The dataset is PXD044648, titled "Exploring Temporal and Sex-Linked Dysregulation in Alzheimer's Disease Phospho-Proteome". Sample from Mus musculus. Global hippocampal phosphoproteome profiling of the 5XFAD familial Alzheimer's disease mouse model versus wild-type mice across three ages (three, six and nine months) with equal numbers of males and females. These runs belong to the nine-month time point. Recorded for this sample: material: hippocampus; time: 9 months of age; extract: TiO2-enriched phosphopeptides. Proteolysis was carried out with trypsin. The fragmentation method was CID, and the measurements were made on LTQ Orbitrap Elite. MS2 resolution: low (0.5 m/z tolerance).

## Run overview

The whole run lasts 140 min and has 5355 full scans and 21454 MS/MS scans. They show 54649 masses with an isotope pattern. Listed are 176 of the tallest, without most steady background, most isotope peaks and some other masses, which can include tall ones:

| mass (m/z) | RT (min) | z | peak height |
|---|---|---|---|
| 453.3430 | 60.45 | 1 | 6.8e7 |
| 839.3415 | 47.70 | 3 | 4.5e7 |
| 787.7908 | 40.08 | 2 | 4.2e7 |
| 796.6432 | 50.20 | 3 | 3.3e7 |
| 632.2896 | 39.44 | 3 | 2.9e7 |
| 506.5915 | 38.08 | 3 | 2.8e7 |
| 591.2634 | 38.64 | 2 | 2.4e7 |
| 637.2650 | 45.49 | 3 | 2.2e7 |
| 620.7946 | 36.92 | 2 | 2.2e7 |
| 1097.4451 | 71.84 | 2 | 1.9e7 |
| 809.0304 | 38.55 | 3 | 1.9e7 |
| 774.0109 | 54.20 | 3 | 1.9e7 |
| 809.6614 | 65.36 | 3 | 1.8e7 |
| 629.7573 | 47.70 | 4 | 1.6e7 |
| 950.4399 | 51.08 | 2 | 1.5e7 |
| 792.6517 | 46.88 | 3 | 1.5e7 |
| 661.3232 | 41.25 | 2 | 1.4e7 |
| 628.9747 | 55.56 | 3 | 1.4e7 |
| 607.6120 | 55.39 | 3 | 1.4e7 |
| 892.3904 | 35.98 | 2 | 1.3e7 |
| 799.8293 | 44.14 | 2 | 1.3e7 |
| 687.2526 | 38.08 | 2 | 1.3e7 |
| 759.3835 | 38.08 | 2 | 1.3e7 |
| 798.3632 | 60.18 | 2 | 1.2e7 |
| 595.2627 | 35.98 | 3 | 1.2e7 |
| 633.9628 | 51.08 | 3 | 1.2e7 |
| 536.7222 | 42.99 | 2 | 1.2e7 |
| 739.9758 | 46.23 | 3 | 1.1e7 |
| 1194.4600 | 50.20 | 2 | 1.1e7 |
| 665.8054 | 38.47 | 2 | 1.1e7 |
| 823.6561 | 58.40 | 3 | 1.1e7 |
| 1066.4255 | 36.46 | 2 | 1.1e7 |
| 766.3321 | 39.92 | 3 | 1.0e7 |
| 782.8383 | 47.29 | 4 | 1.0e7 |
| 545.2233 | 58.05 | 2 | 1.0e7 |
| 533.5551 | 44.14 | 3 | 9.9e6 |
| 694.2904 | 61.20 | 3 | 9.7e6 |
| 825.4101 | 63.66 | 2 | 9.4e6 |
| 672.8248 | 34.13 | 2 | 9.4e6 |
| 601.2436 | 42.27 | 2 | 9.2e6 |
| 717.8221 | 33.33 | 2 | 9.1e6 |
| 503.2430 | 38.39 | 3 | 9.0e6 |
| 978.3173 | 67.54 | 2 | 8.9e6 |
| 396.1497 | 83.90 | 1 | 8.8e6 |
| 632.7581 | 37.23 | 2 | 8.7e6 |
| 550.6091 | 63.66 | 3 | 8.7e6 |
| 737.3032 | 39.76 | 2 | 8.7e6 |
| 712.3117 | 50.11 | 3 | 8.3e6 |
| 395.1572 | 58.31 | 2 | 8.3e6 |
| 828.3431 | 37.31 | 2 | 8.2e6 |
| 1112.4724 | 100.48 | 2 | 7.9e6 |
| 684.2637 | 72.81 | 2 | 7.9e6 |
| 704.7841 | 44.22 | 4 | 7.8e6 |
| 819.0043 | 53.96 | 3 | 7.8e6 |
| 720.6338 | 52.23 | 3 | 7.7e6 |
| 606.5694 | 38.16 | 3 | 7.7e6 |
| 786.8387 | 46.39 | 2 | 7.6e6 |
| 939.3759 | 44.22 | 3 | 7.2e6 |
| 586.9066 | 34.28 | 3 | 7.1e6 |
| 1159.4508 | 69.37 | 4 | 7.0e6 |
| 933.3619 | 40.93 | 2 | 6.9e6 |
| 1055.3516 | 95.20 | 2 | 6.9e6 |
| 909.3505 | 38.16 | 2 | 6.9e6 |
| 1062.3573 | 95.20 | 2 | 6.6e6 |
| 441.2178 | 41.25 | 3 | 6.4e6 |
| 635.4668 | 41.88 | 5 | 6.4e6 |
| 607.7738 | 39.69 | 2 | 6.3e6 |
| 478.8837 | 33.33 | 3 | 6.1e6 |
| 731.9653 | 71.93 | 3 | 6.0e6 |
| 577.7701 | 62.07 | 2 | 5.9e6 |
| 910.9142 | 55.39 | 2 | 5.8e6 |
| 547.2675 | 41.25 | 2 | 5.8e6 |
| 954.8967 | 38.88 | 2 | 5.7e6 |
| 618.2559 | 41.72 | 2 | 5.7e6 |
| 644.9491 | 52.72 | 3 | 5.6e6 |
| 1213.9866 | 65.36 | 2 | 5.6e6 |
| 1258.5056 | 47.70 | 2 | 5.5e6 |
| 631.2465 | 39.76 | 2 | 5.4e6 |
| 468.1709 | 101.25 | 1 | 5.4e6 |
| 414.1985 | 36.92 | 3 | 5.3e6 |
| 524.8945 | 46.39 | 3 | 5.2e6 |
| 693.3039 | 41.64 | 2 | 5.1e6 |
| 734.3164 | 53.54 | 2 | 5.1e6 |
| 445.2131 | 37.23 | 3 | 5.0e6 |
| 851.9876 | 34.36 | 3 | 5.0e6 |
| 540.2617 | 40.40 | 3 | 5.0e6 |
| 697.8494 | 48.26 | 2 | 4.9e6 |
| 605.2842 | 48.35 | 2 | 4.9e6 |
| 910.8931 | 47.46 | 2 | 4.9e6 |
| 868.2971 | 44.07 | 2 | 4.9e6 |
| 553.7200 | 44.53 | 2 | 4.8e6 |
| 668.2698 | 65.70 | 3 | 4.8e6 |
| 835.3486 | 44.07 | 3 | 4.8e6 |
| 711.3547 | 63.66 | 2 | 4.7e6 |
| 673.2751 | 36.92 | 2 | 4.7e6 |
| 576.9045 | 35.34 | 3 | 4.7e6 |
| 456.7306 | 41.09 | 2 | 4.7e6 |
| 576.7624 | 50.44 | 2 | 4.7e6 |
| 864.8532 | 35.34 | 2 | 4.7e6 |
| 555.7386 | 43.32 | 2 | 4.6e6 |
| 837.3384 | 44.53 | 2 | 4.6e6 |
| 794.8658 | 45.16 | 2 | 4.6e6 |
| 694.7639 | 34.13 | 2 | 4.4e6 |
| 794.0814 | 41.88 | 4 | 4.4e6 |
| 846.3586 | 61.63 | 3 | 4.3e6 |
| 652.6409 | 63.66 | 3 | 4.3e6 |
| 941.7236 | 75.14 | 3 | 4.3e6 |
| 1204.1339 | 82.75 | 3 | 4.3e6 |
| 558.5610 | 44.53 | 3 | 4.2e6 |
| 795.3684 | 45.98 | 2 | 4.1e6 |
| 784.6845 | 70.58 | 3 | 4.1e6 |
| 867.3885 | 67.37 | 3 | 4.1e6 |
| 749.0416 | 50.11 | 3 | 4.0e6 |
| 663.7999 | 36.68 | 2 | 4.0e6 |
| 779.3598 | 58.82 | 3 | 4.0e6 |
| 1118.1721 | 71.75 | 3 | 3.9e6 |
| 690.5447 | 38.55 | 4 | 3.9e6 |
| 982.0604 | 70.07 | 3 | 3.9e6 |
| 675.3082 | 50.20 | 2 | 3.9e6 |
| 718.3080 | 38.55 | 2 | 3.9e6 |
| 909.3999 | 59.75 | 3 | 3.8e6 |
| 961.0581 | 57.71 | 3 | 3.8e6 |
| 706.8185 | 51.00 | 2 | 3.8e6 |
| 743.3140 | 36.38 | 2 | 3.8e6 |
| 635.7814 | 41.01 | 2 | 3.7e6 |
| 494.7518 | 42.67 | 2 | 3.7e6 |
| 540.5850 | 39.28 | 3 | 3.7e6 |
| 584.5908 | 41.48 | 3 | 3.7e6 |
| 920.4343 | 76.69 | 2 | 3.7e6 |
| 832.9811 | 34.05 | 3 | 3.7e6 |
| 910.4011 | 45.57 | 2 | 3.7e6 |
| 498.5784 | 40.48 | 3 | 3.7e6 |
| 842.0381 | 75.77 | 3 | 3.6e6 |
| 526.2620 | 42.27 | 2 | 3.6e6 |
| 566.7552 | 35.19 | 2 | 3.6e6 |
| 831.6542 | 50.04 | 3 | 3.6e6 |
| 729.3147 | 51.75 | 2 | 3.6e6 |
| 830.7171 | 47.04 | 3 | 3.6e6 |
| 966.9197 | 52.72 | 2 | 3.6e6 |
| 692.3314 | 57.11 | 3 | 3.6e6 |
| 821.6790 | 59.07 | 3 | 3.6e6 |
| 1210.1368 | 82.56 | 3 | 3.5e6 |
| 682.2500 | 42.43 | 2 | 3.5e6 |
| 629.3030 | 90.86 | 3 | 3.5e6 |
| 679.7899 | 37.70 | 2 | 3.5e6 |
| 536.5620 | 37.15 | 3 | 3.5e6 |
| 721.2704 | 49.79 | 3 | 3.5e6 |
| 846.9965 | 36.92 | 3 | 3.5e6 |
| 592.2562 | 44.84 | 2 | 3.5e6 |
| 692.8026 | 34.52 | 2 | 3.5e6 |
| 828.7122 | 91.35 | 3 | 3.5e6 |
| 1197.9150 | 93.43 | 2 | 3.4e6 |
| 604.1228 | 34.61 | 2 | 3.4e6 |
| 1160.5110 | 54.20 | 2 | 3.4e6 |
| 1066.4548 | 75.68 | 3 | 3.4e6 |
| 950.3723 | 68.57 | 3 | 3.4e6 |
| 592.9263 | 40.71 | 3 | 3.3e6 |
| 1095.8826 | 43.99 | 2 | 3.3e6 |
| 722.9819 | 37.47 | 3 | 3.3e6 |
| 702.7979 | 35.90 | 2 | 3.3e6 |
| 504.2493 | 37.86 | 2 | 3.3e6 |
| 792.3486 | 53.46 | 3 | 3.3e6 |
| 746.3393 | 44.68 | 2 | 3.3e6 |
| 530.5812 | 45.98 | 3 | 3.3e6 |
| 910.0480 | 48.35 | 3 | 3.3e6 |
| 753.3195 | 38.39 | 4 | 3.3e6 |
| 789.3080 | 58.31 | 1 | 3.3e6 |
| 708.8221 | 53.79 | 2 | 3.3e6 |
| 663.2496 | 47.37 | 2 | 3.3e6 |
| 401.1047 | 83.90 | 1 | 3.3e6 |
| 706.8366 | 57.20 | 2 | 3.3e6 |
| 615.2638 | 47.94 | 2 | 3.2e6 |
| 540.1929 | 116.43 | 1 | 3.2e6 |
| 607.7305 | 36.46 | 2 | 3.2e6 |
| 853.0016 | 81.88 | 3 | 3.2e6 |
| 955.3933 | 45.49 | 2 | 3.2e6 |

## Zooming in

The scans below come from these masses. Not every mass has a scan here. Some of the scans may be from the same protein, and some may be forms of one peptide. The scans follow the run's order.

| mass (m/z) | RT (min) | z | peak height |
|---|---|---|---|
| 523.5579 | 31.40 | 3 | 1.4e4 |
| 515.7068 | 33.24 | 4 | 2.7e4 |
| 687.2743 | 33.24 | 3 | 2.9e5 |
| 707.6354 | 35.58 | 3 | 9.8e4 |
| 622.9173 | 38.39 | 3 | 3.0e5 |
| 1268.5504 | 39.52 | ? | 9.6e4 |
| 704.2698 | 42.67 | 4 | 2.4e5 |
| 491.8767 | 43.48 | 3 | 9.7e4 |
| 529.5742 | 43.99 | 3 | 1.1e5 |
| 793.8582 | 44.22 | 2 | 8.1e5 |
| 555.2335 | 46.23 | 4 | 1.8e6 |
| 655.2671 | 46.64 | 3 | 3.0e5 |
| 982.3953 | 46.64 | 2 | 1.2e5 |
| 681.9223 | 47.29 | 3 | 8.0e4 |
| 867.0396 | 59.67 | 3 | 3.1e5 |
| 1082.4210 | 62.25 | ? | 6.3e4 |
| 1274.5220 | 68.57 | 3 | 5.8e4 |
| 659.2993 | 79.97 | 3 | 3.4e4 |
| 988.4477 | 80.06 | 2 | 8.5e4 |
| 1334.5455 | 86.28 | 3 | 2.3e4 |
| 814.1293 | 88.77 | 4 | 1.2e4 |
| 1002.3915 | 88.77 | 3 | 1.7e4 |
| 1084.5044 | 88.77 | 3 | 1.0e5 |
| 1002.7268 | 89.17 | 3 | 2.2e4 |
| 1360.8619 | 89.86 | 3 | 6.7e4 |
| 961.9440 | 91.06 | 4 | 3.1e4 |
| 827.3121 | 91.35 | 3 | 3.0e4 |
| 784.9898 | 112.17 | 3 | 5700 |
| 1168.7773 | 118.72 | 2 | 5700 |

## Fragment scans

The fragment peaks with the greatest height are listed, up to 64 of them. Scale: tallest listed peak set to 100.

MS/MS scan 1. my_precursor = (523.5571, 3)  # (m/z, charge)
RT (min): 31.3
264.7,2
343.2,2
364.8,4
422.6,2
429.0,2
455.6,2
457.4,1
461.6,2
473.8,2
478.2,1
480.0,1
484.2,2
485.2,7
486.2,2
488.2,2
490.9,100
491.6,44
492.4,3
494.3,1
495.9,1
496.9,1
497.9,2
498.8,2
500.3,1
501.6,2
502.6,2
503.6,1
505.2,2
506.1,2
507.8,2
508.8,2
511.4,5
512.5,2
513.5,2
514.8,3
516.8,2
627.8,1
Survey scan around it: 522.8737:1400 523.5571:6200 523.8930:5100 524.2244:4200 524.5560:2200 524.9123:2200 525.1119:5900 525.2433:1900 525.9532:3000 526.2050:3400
Putative peptide: ADEDKS[Phospho]DAEGKPAR, 90%
Ions assigned: y7++ (364.8) | p-H3PO4+++ (490.9) | y5-NH3+ (511.4) | y5-NH3+ isotope (512.5)

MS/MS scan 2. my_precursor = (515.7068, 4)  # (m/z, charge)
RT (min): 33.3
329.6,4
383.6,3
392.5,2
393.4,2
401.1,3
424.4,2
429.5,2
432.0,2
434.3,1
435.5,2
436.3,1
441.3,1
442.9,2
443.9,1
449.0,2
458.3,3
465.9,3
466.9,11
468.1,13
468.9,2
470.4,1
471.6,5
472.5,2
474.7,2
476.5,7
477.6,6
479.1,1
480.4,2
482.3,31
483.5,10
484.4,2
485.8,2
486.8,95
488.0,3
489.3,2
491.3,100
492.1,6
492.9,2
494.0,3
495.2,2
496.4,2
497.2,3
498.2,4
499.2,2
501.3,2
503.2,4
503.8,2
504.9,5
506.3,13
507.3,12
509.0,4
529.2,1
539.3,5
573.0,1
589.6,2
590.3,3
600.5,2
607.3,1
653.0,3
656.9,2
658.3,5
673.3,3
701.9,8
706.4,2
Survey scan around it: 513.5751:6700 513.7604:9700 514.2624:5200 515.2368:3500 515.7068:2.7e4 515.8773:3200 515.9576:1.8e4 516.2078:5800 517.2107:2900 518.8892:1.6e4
Putative peptide: GRAEDEGS[Phospho]TEEGGKADEDK, 85%; GRAEDEGST[Phospho]EEGGKADEDK, 10%
Positional isomers that this scan does not fully resolve.
Ions assigned (first sequence): p-H3PO4++++ (491.3) | y4+ (506.3) | b6+ (658.3)

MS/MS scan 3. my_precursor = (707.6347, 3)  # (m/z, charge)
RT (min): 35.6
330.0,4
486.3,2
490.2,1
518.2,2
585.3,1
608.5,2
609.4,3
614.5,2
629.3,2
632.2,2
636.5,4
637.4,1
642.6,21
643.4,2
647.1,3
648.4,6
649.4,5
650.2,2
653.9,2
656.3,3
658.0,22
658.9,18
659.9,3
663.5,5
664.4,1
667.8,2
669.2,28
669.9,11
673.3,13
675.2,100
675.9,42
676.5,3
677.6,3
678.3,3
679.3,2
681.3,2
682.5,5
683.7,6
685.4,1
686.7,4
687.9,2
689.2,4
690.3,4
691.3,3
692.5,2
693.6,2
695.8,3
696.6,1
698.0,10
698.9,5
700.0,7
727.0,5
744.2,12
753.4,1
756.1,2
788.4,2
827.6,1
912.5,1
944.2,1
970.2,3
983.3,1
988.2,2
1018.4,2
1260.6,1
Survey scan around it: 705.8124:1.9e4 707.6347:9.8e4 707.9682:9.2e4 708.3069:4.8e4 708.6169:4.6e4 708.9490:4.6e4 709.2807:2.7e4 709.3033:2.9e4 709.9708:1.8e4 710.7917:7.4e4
Putative peptide: VRPNSDLSNS[Phospho]TGQS[Phospho]PHHK, 45%; VRPNSDLS[Phospho]NSTGQS[Phospho]PHHK, 25%; VRPNSDLSNST[Phospho]GQS[Phospho]PHHK, 10%; VRPNS[Phospho]DLSNSTGQS[Phospho]PHHK, 10%; anything else, 10%
Positional isomers that this scan does not fully resolve.
Ions assigned (first sequence): b13-H3PO4++ (669.9) | p-H3PO4+++ (675.2) | y12++ (727.0)

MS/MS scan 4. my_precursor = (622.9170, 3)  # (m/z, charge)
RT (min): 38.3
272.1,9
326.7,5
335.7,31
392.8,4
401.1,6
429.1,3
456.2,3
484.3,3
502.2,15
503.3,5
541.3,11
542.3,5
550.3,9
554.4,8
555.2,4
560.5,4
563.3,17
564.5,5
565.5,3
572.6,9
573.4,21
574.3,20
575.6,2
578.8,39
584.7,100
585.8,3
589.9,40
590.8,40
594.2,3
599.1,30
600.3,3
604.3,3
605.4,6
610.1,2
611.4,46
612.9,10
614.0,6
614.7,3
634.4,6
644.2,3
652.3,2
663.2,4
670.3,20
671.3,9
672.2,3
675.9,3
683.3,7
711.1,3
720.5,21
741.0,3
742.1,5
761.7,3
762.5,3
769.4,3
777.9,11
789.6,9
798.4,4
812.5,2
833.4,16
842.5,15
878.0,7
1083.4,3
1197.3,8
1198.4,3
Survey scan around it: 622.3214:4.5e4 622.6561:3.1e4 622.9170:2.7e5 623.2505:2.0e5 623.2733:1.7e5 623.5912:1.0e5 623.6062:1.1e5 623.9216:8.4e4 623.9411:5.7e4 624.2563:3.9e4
Putative peptide: DKDS[Phospho]SEPDENPATEPR, 65%; DKDSS[Phospho]EPDENPATEPR, 35%
Positional isomers that this scan does not fully resolve.
Ions assigned (first sequence): y2+ (272.1) | y6++ (335.7) | y3+ (401.1) | b8-H3PO4++ (429.1) | y4+ (502.2) | y4+ isotope (503.3) | b10-H3PO4++ (550.3) | y10++ (563.3) | y5+ (573.4) | y15+++ (584.7) | p-H3PO4+++ (589.9) | b10++ (599.1) | b12-H3PO4++ (634.4) | b6-H3PO4+ (644.2) | y6-H2O+ (652.3) | y6+ (670.3) | b12++ (683.3) | b6+ (742.1) | b9+ (1083.4) | b10+ (1197.3) | b10+ isotope (1198.4)

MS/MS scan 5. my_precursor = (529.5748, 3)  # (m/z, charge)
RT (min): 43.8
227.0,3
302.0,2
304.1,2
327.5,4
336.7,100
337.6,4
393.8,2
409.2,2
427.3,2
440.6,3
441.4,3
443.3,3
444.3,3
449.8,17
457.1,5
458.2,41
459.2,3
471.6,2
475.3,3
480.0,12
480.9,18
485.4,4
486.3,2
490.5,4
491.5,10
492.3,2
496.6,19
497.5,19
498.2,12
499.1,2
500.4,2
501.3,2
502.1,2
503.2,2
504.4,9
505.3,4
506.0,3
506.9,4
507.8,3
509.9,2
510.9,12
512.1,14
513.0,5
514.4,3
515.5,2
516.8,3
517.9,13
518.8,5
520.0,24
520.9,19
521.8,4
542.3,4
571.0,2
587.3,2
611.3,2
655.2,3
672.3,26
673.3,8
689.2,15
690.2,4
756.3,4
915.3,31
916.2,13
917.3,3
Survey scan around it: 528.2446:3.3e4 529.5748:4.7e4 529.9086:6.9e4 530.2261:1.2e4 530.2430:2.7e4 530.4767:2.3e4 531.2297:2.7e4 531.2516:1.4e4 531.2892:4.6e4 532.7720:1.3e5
Putative peptide: TPS[Phospho]PPEPEPAGTAQK, 50%; T[Phospho]PSPPEPEPAGTAQK, 40%
Positional isomers that this scan does not fully resolve.
Ions assigned (first sequence): y7++ (336.7) | b7++ (393.8) | y9++ (449.8) | b8++ (458.2) | y5+ (504.4) | y10++ (514.4) | y7+ (672.3) | y7+ isotope (673.3) | b6+ (689.2) | b6+ isotope (690.2) | b8+ (915.3) | b8+ isotope (916.2)

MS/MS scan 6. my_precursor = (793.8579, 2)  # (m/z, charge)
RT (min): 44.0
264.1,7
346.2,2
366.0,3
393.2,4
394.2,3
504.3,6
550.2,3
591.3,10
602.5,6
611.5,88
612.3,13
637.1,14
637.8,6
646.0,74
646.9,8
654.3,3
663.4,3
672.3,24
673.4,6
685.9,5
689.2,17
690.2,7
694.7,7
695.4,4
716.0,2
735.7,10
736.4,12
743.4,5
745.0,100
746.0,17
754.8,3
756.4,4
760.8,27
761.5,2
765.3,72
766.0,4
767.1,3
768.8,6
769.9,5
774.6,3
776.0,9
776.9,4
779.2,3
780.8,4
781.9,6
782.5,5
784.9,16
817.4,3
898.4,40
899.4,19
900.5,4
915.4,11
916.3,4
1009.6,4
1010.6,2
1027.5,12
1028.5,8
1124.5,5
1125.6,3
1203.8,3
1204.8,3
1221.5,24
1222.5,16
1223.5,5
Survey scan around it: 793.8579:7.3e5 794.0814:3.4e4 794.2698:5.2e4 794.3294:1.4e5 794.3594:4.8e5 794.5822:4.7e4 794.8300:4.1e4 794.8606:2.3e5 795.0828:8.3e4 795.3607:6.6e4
Putative peptide: TPS[Phospho]PPEPEPAGTAQK, 98%
Ions assigned: y3+ (346.2) | b3+ (366.0) | y5+ (504.3) | b6-H3PO4+ (591.3) | y12++ (611.5) | y13-H3PO4++ (646.0) | y7-H2O+ (654.3) | y7+ (672.3) | y7+ isotope (673.4) | b6+ (689.2) | b6+ isotope (690.2) | y14++ (743.4) | p-H3PO4++ (745.0) | p-H2O++ (784.9) | b8-H3PO4+ (817.4) | y9+ (898.4) | y9+ isotope (899.4) | b8+ (915.4) | b8+ isotope (916.3) | y10+ (1027.5) | y10+ isotope (1028.5) | y11+ (1124.5) | y11+ isotope (1125.6) | y12+ (1221.5) | y12+ isotope (1222.5)

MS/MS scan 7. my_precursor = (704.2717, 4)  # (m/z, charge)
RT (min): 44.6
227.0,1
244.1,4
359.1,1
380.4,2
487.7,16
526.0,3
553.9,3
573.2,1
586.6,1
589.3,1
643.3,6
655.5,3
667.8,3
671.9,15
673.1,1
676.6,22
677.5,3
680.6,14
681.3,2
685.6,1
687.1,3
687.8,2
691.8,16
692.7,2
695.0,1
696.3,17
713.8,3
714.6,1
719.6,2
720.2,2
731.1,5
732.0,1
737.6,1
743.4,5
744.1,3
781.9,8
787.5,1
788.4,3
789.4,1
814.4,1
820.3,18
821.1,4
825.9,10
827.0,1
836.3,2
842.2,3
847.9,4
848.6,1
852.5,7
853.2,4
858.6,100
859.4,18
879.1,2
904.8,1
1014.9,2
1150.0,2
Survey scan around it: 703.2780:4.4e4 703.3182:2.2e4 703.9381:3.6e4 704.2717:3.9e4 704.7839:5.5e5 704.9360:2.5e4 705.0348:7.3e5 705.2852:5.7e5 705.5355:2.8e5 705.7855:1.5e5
Putative peptide: no peptide assigned

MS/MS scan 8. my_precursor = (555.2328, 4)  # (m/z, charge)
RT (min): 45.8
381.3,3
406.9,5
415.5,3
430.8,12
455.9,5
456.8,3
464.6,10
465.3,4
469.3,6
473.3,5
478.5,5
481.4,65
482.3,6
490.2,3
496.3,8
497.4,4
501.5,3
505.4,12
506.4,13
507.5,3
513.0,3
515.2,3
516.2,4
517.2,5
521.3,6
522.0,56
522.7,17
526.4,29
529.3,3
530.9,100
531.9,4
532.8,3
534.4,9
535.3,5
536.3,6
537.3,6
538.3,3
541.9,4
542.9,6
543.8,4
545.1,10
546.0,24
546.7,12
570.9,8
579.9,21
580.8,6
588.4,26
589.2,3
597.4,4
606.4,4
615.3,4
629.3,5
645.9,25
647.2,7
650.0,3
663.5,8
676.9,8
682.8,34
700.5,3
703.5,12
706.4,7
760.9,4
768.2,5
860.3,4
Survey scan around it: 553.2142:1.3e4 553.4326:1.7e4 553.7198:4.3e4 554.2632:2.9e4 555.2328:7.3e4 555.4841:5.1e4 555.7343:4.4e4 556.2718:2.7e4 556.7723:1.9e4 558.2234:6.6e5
Putative peptide: TAKDS[Phospho]DDDDDVTVTVDRDR, 75%; T[Phospho]AKDSDDDDDVTVTVDRDR, 20%
Positional isomers that this scan does not fully resolve.
Ions assigned (first sequence): b8++ (464.6) | b9-H3PO4++ (473.3) | y8++ (481.4) | b9++ or y9-H2O++ (522.0) | y14+++ (546.0) | b10++ (579.9) | y10++ (588.4) | y11++ (645.9) | y17+++ (682.8) | y12++ (703.5)

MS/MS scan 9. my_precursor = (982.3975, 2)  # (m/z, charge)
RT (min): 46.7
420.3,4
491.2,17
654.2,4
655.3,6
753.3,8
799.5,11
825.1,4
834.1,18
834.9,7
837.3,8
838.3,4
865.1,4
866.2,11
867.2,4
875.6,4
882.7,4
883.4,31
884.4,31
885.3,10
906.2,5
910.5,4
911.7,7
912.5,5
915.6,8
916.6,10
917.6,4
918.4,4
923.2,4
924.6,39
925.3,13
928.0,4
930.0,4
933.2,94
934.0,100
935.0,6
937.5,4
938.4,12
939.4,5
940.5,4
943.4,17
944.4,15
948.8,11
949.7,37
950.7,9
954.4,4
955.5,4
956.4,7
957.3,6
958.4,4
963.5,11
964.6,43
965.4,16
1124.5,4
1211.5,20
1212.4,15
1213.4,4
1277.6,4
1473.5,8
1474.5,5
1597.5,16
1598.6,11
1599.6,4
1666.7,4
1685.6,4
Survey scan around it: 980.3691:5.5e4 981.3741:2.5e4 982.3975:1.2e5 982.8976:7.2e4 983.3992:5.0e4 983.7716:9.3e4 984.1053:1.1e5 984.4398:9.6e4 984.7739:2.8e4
Putative peptide: AKS[Phospho]PSSDSWTC[Carbamidomethyl]ADASTGR, 95%
Ions assigned: y4+ (420.3) | y5+ (491.2) | b7-H3PO4+ (655.3) | b7+ (753.3) | y15++ (799.5) | y16-H3PO4++ (834.1) | y8+ (837.3) | y8+ isotope (838.3) | y16++ (882.7) | p-H3PO4++ (933.2) | y9+ (938.4) | y9+ isotope (939.4) | y10+ (1124.5) | y11+ (1211.5) | y11+ isotope (1212.4) | b13+ (1473.5) | b13+ isotope (1474.5) | y15+ (1597.5) | y15+ isotope (1598.6) | y16-H3PO4+ (1666.7)

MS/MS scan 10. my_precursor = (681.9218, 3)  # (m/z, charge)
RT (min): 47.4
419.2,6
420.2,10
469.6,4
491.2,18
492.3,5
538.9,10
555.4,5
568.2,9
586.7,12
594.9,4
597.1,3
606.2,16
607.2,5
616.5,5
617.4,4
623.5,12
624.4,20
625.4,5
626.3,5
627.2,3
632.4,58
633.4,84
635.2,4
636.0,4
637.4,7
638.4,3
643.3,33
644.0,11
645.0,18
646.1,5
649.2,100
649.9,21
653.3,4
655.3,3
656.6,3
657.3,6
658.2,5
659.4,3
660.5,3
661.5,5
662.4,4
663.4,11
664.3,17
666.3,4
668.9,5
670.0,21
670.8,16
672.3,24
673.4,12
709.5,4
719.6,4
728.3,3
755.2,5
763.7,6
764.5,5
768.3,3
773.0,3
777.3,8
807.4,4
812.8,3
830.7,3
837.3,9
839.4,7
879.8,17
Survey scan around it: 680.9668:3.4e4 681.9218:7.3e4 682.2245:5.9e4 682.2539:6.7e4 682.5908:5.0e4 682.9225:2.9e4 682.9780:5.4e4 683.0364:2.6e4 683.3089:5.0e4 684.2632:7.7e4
Against scan 9, the neutral mass is about 79.96 Da heavier. Recurring here: scan 9's y4+, y5+ and y8+.
Putative peptide: AKS[Phospho]PSSDS[Phospho]WTC[Carbamidomethyl]ADASTGR, 50%; AKSPS[Phospho]SDS[Phospho]WTC[Carbamidomethyl]ADASTGR, 10%; AKS[Phospho]PSSDSWT[Phospho]C[Carbamidomethyl]ADASTGR, 10%; AKSPSS[Phospho]DS[Phospho]WTC[Carbamidomethyl]ADASTGR, 10%; anything else, 20%
Positional isomers that this scan does not fully resolve.
Ions assigned (first sequence): y4+ (420.2) | y5+ (491.2) | y5+ isotope (492.3) | b10-H3PO4++ (555.4) | y6+ (606.2) | y6+ isotope (607.2) | b11-H3PO4++ (635.2) | p-H3PO4+++ (649.2) | b13-H3PO4++ (728.3) | b14-H3PO4++ (763.7) | b13++ (777.3) | b15-H3PO4++ (807.4) | y8+ (837.3)

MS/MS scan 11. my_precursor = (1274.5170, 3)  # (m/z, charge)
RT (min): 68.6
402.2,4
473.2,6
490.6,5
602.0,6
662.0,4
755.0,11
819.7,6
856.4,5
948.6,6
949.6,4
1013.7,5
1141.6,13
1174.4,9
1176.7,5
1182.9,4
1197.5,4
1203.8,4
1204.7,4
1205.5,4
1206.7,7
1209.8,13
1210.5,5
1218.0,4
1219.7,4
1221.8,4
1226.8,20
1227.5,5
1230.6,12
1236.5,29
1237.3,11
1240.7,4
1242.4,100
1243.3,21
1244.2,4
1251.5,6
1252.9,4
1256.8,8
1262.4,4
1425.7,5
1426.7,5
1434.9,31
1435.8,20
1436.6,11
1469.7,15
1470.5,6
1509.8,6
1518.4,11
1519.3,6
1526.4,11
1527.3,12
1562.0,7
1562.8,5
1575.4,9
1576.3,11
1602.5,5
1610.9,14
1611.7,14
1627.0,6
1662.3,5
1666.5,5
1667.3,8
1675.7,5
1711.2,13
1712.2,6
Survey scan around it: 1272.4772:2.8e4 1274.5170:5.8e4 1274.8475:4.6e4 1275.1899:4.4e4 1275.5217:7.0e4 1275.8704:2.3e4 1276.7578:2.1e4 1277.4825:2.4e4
Putative peptide: [Acetyl]-MEVAEANS[Phospho]PTEEEEEEEEEGEETISEPRPHTR, 90%
Ions assigned: b3+ (402.2) | b4+ (473.2) | y11++ (662.0) | y13++ (755.0) | b8-H3PO4+ (856.4) | y16++ (948.6) | y20++ (1206.7) | y24-H2O++ (1425.7) | y24++ (1434.9) | y25++ (1518.4) | y26-H3PO4++ (1526.4) | y27-H3PO4++ (1562.0) | y26++ (1575.4) | y27++ (1610.9) | y29++ or y30-H3PO4++ (1711.2)

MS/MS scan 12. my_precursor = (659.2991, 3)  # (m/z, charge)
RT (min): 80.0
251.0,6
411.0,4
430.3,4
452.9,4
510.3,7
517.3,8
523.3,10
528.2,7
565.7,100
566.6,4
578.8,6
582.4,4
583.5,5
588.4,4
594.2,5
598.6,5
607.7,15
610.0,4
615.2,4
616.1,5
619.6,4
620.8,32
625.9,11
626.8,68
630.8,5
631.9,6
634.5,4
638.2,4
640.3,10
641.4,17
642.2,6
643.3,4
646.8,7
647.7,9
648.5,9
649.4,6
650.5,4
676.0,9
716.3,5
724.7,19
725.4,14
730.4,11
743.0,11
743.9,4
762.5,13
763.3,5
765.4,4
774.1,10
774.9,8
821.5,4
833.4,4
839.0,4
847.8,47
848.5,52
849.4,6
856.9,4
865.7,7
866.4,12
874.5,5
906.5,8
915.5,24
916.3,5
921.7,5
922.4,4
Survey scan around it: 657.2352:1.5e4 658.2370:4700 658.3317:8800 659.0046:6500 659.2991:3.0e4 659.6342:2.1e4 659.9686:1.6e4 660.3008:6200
Putative peptide: EVAEVS[Phospho]PLS[Phospho]AANMSIAVK, 99%
Ions assigned: y4+ (430.3) | y9++ (452.9) | b5-H2O+ (510.3) | y5+ (517.3) | b10-H3PO4++ (523.3) | b5+ (528.2) | b11++ (607.7) | p-H3PO4+++ (626.8) | y12++ (641.4) | y13-H3PO4++ (676.0) | y13++ or b14-H3PO4++ (724.7) | b13++ (730.4) | y7+ (762.5) | y7+ isotope (763.3) | y8+ (833.4) | y15++ (839.0) | y16++ (874.5)

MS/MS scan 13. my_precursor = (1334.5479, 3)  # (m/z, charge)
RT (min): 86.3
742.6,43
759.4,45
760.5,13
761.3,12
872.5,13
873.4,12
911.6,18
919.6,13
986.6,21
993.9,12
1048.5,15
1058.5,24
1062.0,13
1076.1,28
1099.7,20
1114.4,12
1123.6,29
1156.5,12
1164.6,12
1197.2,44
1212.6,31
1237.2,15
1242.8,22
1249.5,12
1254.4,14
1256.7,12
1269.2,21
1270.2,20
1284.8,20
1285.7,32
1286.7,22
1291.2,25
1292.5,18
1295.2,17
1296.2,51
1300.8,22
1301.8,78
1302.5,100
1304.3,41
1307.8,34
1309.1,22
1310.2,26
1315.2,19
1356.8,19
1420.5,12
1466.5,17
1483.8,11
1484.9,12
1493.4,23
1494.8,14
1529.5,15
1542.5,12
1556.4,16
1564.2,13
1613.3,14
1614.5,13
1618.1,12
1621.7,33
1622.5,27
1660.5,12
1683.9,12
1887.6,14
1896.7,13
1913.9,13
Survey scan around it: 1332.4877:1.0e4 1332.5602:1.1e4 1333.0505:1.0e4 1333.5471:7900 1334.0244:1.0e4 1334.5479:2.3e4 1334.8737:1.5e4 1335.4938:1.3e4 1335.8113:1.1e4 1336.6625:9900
Putative peptide: DETEYEYS[Phospho]GSEEEEEENDSGEPSSILNLPGESTLR picked at isotope +1, 25%; DETEYEYSGS[Phospho]EEEEEENDSGEPSSILNLPGESTLR picked at isotope +1, 20%; DETEYEY[Phospho]SGSEEEEEENDSGEPSSILNLPGESTLR picked at isotope +1, 15%; DET[Phospho]EYEYSGSEEEEEENDSGEPSSILNLPGESTLR picked at isotope +1, 10%; anything else, 30%
Positional isomers that this scan does not fully resolve.
Ions assigned (first sequence): y14++ (742.6) | y7+ (759.4) | y7+ isotope (760.5) | y8+ (872.5) | y9+ (986.6) | y19++ (993.9) | y10+ (1099.7) | y11+ (1212.6) | p-H3PO4+++ (1301.8) | b23-H3PO4++ (1302.5) | b22++ (1307.8) | y14+ (1483.8) | y14+ isotope (1484.9) | y29++ (1618.1) | b28++ (1621.7) | b34++ (1913.9)

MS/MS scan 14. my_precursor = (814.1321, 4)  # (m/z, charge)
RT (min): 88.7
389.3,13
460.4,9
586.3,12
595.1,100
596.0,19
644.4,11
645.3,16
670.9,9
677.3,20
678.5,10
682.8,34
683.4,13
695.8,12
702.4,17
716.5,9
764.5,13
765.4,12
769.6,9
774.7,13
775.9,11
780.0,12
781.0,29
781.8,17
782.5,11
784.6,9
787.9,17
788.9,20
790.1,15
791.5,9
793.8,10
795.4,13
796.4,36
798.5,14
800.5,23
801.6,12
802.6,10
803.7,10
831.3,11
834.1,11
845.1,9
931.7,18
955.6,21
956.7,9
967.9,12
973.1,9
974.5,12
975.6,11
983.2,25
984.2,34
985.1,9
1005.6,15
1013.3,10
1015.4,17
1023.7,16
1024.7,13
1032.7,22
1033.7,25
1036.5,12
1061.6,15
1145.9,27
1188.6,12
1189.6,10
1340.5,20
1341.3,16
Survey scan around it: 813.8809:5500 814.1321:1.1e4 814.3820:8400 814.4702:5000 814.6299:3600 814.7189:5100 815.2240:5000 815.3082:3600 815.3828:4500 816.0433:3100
Putative peptide: KLES[Phospho]PPPSTNPFLEDETTPEMEELALEK picked at isotope +2, 65%; KLESPPPS[Phospho]TNPFLEDETTPEMEELALEK picked at isotope +2, 15%; KLESPPPST[Phospho]NPFLEDETTPEMEELALEK picked at isotope +2, 5%; anything else, 15%
Positional isomers that this scan does not fully resolve.
Ions assigned (first sequence): y3+ (389.3) | y4+ (460.4) | y10++ (595.1) | y6+ (702.4) | y7+ (831.3) | b16++ (931.7) | b18++ (1032.7) | y10+ (1188.6) | y10+ isotope (1189.6)

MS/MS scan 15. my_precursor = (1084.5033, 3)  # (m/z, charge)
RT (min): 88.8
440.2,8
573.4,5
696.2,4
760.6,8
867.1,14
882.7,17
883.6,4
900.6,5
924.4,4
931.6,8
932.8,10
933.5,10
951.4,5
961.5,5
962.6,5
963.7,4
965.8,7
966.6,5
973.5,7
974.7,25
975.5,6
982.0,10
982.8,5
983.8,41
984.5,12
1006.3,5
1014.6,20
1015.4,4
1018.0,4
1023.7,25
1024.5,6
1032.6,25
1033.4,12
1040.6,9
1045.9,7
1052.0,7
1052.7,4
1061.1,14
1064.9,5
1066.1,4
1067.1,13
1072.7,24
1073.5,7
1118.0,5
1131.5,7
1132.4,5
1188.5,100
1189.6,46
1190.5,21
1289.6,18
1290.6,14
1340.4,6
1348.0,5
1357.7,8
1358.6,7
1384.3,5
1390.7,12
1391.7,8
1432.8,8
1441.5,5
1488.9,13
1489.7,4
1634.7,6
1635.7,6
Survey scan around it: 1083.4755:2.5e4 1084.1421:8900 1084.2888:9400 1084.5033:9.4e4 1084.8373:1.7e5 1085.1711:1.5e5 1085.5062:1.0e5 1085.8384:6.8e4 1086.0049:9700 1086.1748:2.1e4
Putative peptide: KLES[Phospho]PPPSTNPFLEDETTPEMEELALEK, 80%; KLESPPPS[Phospho]TNPFLEDETTPEMEELALEK, 10%; anything else, 10%
Positional isomers that this scan does not fully resolve.
Ions assigned (first sequence): b4-H3PO4+ (440.2) | y5+ (573.4) | b15++ (867.1) | y15++ or b16-H3PO4++ (882.7) | b16++ (931.6) | b17-H3PO4++ (932.8) | y8+ (962.6) | b17++ (982.0) | b18-H3PO4++ (983.8) | b18-H2O++ (1023.7) | b18++ (1032.6) | y18++ (1061.1) | y19++ (1118.0) | b10+ (1131.5) | b10+ isotope (1132.4) | y10+ (1188.5) | y10+ isotope (1189.6) | y11+ (1289.6) | y11+ isotope (1290.6) | b23++ (1340.4) | b24-H3PO4++ (1348.0) | y24++ or b12-H2O+ (1357.7) | y12+ (1390.7) | y12+ isotope (1391.7) | y25++ (1441.5) | b26++ or b13+ (1488.9) | y14+ (1634.7) | y14+ isotope (1635.7)

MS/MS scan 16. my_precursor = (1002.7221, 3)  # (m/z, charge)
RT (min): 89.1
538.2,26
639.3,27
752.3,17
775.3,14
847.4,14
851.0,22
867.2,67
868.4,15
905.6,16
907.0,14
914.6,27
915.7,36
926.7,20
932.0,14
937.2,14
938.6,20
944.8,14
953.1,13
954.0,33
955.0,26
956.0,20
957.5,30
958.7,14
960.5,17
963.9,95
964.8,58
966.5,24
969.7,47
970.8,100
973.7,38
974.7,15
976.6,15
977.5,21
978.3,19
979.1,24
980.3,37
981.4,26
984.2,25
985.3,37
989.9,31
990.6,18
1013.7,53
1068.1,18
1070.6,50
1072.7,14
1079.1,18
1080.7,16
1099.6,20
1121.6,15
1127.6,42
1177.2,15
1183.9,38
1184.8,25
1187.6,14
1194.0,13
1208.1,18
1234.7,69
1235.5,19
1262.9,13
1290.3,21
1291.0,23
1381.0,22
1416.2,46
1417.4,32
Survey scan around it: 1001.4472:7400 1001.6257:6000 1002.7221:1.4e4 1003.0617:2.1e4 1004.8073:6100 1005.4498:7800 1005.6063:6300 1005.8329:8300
Putative peptide: NPPPQDYES[Phospho]DDES[Phospho]YEVLDLTEYAR picked at isotope +1, 45%; NPPPQDY[Phospho]ES[Phospho]DDESYEVLDLTEYAR picked at isotope +1, 20%; NPPPQDY[Phospho]ESDDES[Phospho]YEVLDLTEYAR picked at isotope +1, 10%; anything else, 25%
Positional isomers that this scan does not fully resolve.
Ions assigned (first sequence): y4+ (538.2) | y5+ (639.3) | y6+ (752.3) | y7+ (867.2) | b15++ (963.9) | p-H3PO4+++ (969.7) | y8+ (980.3) | y8+ isotope (981.4) | b16++ (1013.7) | b18++ (1127.6) | b19++ (1183.9) | y19-H3PO4++ (1187.6) | b20++ (1234.7) | b23++ (1416.2)

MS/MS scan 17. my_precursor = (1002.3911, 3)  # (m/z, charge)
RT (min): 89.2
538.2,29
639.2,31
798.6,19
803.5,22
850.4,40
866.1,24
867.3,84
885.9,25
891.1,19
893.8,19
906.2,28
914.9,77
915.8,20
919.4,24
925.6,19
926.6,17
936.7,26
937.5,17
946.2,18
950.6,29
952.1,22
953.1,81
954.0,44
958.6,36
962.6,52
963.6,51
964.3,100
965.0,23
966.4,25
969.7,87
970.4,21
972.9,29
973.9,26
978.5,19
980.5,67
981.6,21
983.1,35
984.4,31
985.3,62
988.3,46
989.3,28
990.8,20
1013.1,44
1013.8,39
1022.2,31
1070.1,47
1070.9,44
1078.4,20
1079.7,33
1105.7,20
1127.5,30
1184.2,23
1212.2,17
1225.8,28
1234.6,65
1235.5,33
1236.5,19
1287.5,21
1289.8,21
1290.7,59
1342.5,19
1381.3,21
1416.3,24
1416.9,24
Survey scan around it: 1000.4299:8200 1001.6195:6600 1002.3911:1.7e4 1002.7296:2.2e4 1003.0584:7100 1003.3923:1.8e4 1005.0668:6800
Putative peptide: NPPPQDYES[Phospho]DDES[Phospho]YEVLDLTEYAR, 50%; NPPPQDY[Phospho]ES[Phospho]DDESYEVLDLTEYAR, 20%; NPPPQDY[Phospho]ESDDES[Phospho]YEVLDLTEYAR, 10%; anything else, 20%
Positional isomers that this scan does not fully resolve.
Ions assigned (first sequence): y4+ (538.2) | y5+ (639.2) | y7+ (867.3) | b15-H3PO4++ (914.9) | b15++ or b16-H3PO4++ (964.3) | p-H3PO4+++ (969.7) | y8+ (980.5) | y8+ isotope (981.6) | b16++ (1013.1) | b17++ (1070.1) | b18-H3PO4++ (1078.4) | y9+ (1079.7) | b18++ (1127.5) | b19++ (1184.2) | b20++ (1234.6) | b23++ (1416.3)

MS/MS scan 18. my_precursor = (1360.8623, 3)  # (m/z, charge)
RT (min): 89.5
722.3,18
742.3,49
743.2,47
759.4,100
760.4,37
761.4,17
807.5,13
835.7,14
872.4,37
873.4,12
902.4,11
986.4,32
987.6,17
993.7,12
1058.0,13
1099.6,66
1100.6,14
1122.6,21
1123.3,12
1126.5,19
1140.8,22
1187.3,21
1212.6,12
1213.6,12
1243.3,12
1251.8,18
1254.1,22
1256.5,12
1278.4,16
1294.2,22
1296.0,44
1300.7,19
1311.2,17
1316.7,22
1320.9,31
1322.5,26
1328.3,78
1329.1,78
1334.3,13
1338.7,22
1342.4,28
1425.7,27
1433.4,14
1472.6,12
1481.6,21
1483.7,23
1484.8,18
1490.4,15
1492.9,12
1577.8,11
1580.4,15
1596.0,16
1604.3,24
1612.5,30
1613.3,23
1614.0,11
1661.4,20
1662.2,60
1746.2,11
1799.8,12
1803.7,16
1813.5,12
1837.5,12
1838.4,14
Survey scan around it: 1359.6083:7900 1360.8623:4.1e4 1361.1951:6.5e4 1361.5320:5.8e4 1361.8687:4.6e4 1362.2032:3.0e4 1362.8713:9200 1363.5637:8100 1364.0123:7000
Putative peptide: DETEYEYS[Phospho]GS[Phospho]EEEEEENDSGEPSSILNLPGESTLR, 30%; DETEY[Phospho]EYS[Phospho]GSEEEEEENDSGEPSSILNLPGESTLR, 10%; DETEYEY[Phospho]SGS[Phospho]EEEEEENDSGEPSSILNLPGESTLR, 10%; DET[Phospho]EYEYSGS[Phospho]EEEEEENDSGEPSSILNLPGESTLR, 10%; anything else, 40%
Positional isomers that this scan does not fully resolve.
Ions assigned (first sequence): y14++ or y7-NH3+ (742.3) | y7+ (759.4) | y7+ isotope (760.4) | y8+ (872.4) | y8+ isotope (873.4) | y9+ (986.4) | y9+ isotope (987.6) | y19++ (993.7) | y20++ (1058.0) | y10+ (1099.6) | y10+ isotope (1100.6) | y21++ (1122.6) | y22++ (1187.3) | y11+ (1212.6) | y23++ (1251.8) | p-H3PO4+++ (1328.3) | b23-H3PO4++ (1342.4) | y14+ (1483.7) | y14+ isotope (1484.8) | y27++ (1492.9) | b27-H2O++ (1596.0) | b28-H3PO4++ (1612.5) | b28++ or b29-H3PO4++ (1661.4) | y31++ (1803.7) | b14+ (1837.5) | b14+ isotope (1838.4)

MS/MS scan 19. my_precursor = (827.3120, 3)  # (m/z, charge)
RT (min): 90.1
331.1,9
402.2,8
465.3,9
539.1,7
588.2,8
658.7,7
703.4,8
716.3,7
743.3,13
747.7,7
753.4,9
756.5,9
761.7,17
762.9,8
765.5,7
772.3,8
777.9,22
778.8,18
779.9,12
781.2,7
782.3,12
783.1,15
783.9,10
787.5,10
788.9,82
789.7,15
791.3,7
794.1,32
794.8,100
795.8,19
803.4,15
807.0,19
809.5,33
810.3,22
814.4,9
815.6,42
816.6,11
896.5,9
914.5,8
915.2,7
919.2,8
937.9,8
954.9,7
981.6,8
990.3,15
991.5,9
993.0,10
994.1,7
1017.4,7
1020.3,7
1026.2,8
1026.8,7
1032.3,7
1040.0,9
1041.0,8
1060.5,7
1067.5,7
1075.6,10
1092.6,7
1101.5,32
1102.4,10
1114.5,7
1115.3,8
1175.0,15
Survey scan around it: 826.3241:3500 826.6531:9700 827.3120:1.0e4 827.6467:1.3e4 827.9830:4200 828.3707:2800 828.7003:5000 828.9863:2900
Putative peptide: S[Phospho]FFTDGS[Phospho]LDSWGTSEDADAPSK, 30%; SFFT[Phospho]DGS[Phospho]LDSWGTSEDADAPSK, 15%; S[Phospho]FFT[Phospho]DGSLDSWGTSEDADAPSK, 15%; SFFTDGS[Phospho]LDS[Phospho]WGTSEDADAPSK, 10%; anything else, 30%
Positional isomers that this scan does not fully resolve.
Ions assigned (first sequence): y3+ (331.1) | y4+ (402.2) | b4-H3PO4+ (465.3) | y11++ (539.1) | y6+ (588.2) | y7+ (703.4) | b13-H2O++ (772.3) | p-H3PO4+++ (794.8) | y8-H2O+ (814.4) | y9+ (919.2) | b16-H2O++ (937.9) | y10+ (1020.3) | b9-H3PO4+ (1032.3) | b18++ (1040.0) | y11-NH3+ (1060.5) | b19++ (1075.6)

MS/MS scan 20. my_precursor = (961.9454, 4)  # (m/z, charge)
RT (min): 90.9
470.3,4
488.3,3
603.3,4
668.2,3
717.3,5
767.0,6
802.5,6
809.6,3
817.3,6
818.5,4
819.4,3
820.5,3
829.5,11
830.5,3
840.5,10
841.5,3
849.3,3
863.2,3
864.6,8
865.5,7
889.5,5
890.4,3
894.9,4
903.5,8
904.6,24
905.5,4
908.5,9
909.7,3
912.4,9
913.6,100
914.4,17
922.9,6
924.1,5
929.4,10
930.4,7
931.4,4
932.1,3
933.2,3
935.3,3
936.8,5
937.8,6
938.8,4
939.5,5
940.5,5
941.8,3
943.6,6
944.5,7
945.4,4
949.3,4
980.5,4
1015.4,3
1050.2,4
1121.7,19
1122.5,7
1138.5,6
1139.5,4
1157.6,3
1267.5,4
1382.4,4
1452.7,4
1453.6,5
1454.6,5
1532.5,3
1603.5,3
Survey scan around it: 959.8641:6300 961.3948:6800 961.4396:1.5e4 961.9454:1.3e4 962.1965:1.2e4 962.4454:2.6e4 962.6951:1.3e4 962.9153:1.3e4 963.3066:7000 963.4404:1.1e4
Putative peptide: LAS[Phospho]PSGS[Phospho]TSSGLEVVAPEVTSAPVSGPGILDDSATIC[Carbamidomethyl]R, 10%; LAS[Phospho]PS[Phospho]GSTSSGLEVVAPEVTSAPVSGPGILDDSATIC[Carbamidomethyl]R, 10%; LAS[Phospho]PSGSTS[Phospho]SGLEVVAPEVTSAPVSGPGILDDSATIC[Carbamidomethyl]R, 10%; LAS[Phospho]PSGSTSS[Phospho]GLEVVAPEVTSAPVSGPGILDDSATIC[Carbamidomethyl]R, 5%; anything else, 65%
Positional isomers that this scan does not fully resolve.
Ions assigned (first sequence): y16++ (829.5) | y18++ (908.5) | b20++ (1015.4) | y22++ (1121.7) | b15+ (1532.5) | b16+ (1603.5)

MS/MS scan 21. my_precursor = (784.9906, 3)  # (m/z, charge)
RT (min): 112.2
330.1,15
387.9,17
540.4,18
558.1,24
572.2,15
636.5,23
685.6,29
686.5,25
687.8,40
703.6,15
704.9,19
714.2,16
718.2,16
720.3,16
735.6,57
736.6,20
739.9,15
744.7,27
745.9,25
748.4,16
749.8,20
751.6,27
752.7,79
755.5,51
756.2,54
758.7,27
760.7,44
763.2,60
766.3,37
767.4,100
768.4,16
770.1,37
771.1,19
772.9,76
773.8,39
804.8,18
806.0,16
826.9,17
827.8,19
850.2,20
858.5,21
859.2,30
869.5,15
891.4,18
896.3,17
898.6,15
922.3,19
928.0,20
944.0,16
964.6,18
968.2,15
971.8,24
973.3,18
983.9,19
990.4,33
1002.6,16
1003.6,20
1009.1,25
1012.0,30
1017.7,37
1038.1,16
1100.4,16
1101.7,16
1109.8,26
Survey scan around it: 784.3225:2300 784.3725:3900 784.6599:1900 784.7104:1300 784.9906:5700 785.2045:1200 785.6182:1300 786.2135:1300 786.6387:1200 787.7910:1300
Putative peptide: unknown

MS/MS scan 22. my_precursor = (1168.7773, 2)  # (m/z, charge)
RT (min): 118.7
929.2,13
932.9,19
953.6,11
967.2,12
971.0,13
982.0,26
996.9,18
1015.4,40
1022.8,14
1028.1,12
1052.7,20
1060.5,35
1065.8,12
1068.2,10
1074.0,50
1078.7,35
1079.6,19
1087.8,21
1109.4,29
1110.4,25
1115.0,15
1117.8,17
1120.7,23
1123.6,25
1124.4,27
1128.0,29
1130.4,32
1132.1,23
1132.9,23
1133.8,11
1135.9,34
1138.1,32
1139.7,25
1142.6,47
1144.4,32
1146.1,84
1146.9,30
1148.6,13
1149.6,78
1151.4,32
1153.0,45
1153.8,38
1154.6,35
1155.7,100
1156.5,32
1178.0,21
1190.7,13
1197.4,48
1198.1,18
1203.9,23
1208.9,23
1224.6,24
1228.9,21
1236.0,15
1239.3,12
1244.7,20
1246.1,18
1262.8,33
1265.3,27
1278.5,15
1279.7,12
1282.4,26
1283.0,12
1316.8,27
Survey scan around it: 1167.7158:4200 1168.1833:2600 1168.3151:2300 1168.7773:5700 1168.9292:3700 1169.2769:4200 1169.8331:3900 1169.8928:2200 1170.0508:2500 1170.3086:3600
Putative peptide: no confident match

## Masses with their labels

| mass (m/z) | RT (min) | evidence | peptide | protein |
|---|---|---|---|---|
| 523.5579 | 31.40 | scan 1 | ADEDKS[Phospho]DAEGKPAR | Tceal5 |
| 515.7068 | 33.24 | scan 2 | GRAEDEGS[Phospho]TEEGGKADEDK (site uncertain) | Tceal5 |
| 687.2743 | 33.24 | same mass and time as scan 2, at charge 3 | GRAEDEGS[Phospho]TEEGGKADEDK (site uncertain) | Tceal5 |
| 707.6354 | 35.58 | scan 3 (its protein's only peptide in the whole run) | VRPNSDLSNS[Phospho]TGQS[Phospho]PHHK (site uncertain) | Mark3 (rests on one peptide) |
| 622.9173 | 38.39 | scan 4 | DKDS[Phospho]SEPDENPATEPR (site uncertain) | Hepacam |
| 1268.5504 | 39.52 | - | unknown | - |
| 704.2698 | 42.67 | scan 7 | unknown | - |
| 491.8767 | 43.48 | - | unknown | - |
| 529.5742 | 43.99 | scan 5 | TPS[Phospho]PPEPEPAGTAQK (site uncertain) | Bcas1 |
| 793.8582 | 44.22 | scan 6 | TPS[Phospho]PPEPEPAGTAQK | Bcas1 |
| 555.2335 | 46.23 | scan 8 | TAKDS[Phospho]DDDDDVTVTVDRDR (site uncertain) | Stx1a |
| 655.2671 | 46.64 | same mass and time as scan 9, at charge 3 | AKS[Phospho]PSSDSWTC[Carbamidomethyl]ADASTGR | Arfgap1 |
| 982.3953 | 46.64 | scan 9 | AKS[Phospho]PSSDSWTC[Carbamidomethyl]ADASTGR | Arfgap1 |
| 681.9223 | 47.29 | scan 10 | AKS[Phospho]PSSDS[Phospho]WTC[Carbamidomethyl]ADASTGR (uncertain) | Arfgap1, if the peptide is right |
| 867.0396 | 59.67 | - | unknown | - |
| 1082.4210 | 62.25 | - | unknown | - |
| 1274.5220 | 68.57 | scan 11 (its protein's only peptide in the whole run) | [Acetyl]-MEVAEANS[Phospho]PTEEEEEEEEEGEETISEPRPHTR | Babam1 (rests on one peptide) |
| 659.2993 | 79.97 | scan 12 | EVAEVS[Phospho]PLS[Phospho]AANMSIAVK | Cacna1a |
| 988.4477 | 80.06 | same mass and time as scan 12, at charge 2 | EVAEVS[Phospho]PLS[Phospho]AANMSIAVK | Cacna1a |
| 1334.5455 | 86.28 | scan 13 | DETEYEYS[Phospho]GSEEEEEENDSGEPSSILNLPGESTLR picked at isotope +1 (only a guess) | Tnik, if the peptide is right |
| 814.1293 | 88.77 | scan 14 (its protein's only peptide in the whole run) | KLES[Phospho]PPPSTNPFLEDETTPEMEELALEK picked at isotope +2 (site uncertain) | Vps53 (rests on one peptide) |
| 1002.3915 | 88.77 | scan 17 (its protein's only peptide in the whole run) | NPPPQDYES[Phospho]DDES[Phospho]YEVLDLTEYAR (site uncertain) | Fundc1 (rests on one peptide) |
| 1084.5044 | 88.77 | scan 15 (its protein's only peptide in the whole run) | KLES[Phospho]PPPSTNPFLEDETTPEMEELALEK (site uncertain) | Vps53 (rests on one peptide) |
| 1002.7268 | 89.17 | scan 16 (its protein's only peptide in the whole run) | NPPPQDYES[Phospho]DDES[Phospho]YEVLDLTEYAR picked at isotope +1 (only a guess) | Fundc1, if the peptide is right (rests on one peptide) |
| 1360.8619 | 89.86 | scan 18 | DETEYEYS[Phospho]GS[Phospho]EEEEEENDSGEPSSILNLPGESTLR (only a guess) | Tnik, if the peptide is right |
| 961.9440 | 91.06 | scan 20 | LAS[Phospho]PSGS[Phospho]TSSGLEVVAPEVTSAPVSGPGILDDSATIC[Carbamidomethyl]R (only a guess) | Trim28, if the peptide is right |
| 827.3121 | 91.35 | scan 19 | S[Phospho]FFTDGS[Phospho]LDSWGTSEDADAPSK (only a guess) | Arhgap23, if the peptide is right |
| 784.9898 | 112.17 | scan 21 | unknown | - |
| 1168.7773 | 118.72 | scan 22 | unknown | - |

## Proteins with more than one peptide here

- Scans 1 and 2: 2 peptides of Transcription elongation factor A protein-like 5 (Tceal5, Q8CCT4). These scans cover residues 16-43 of its 200 residues.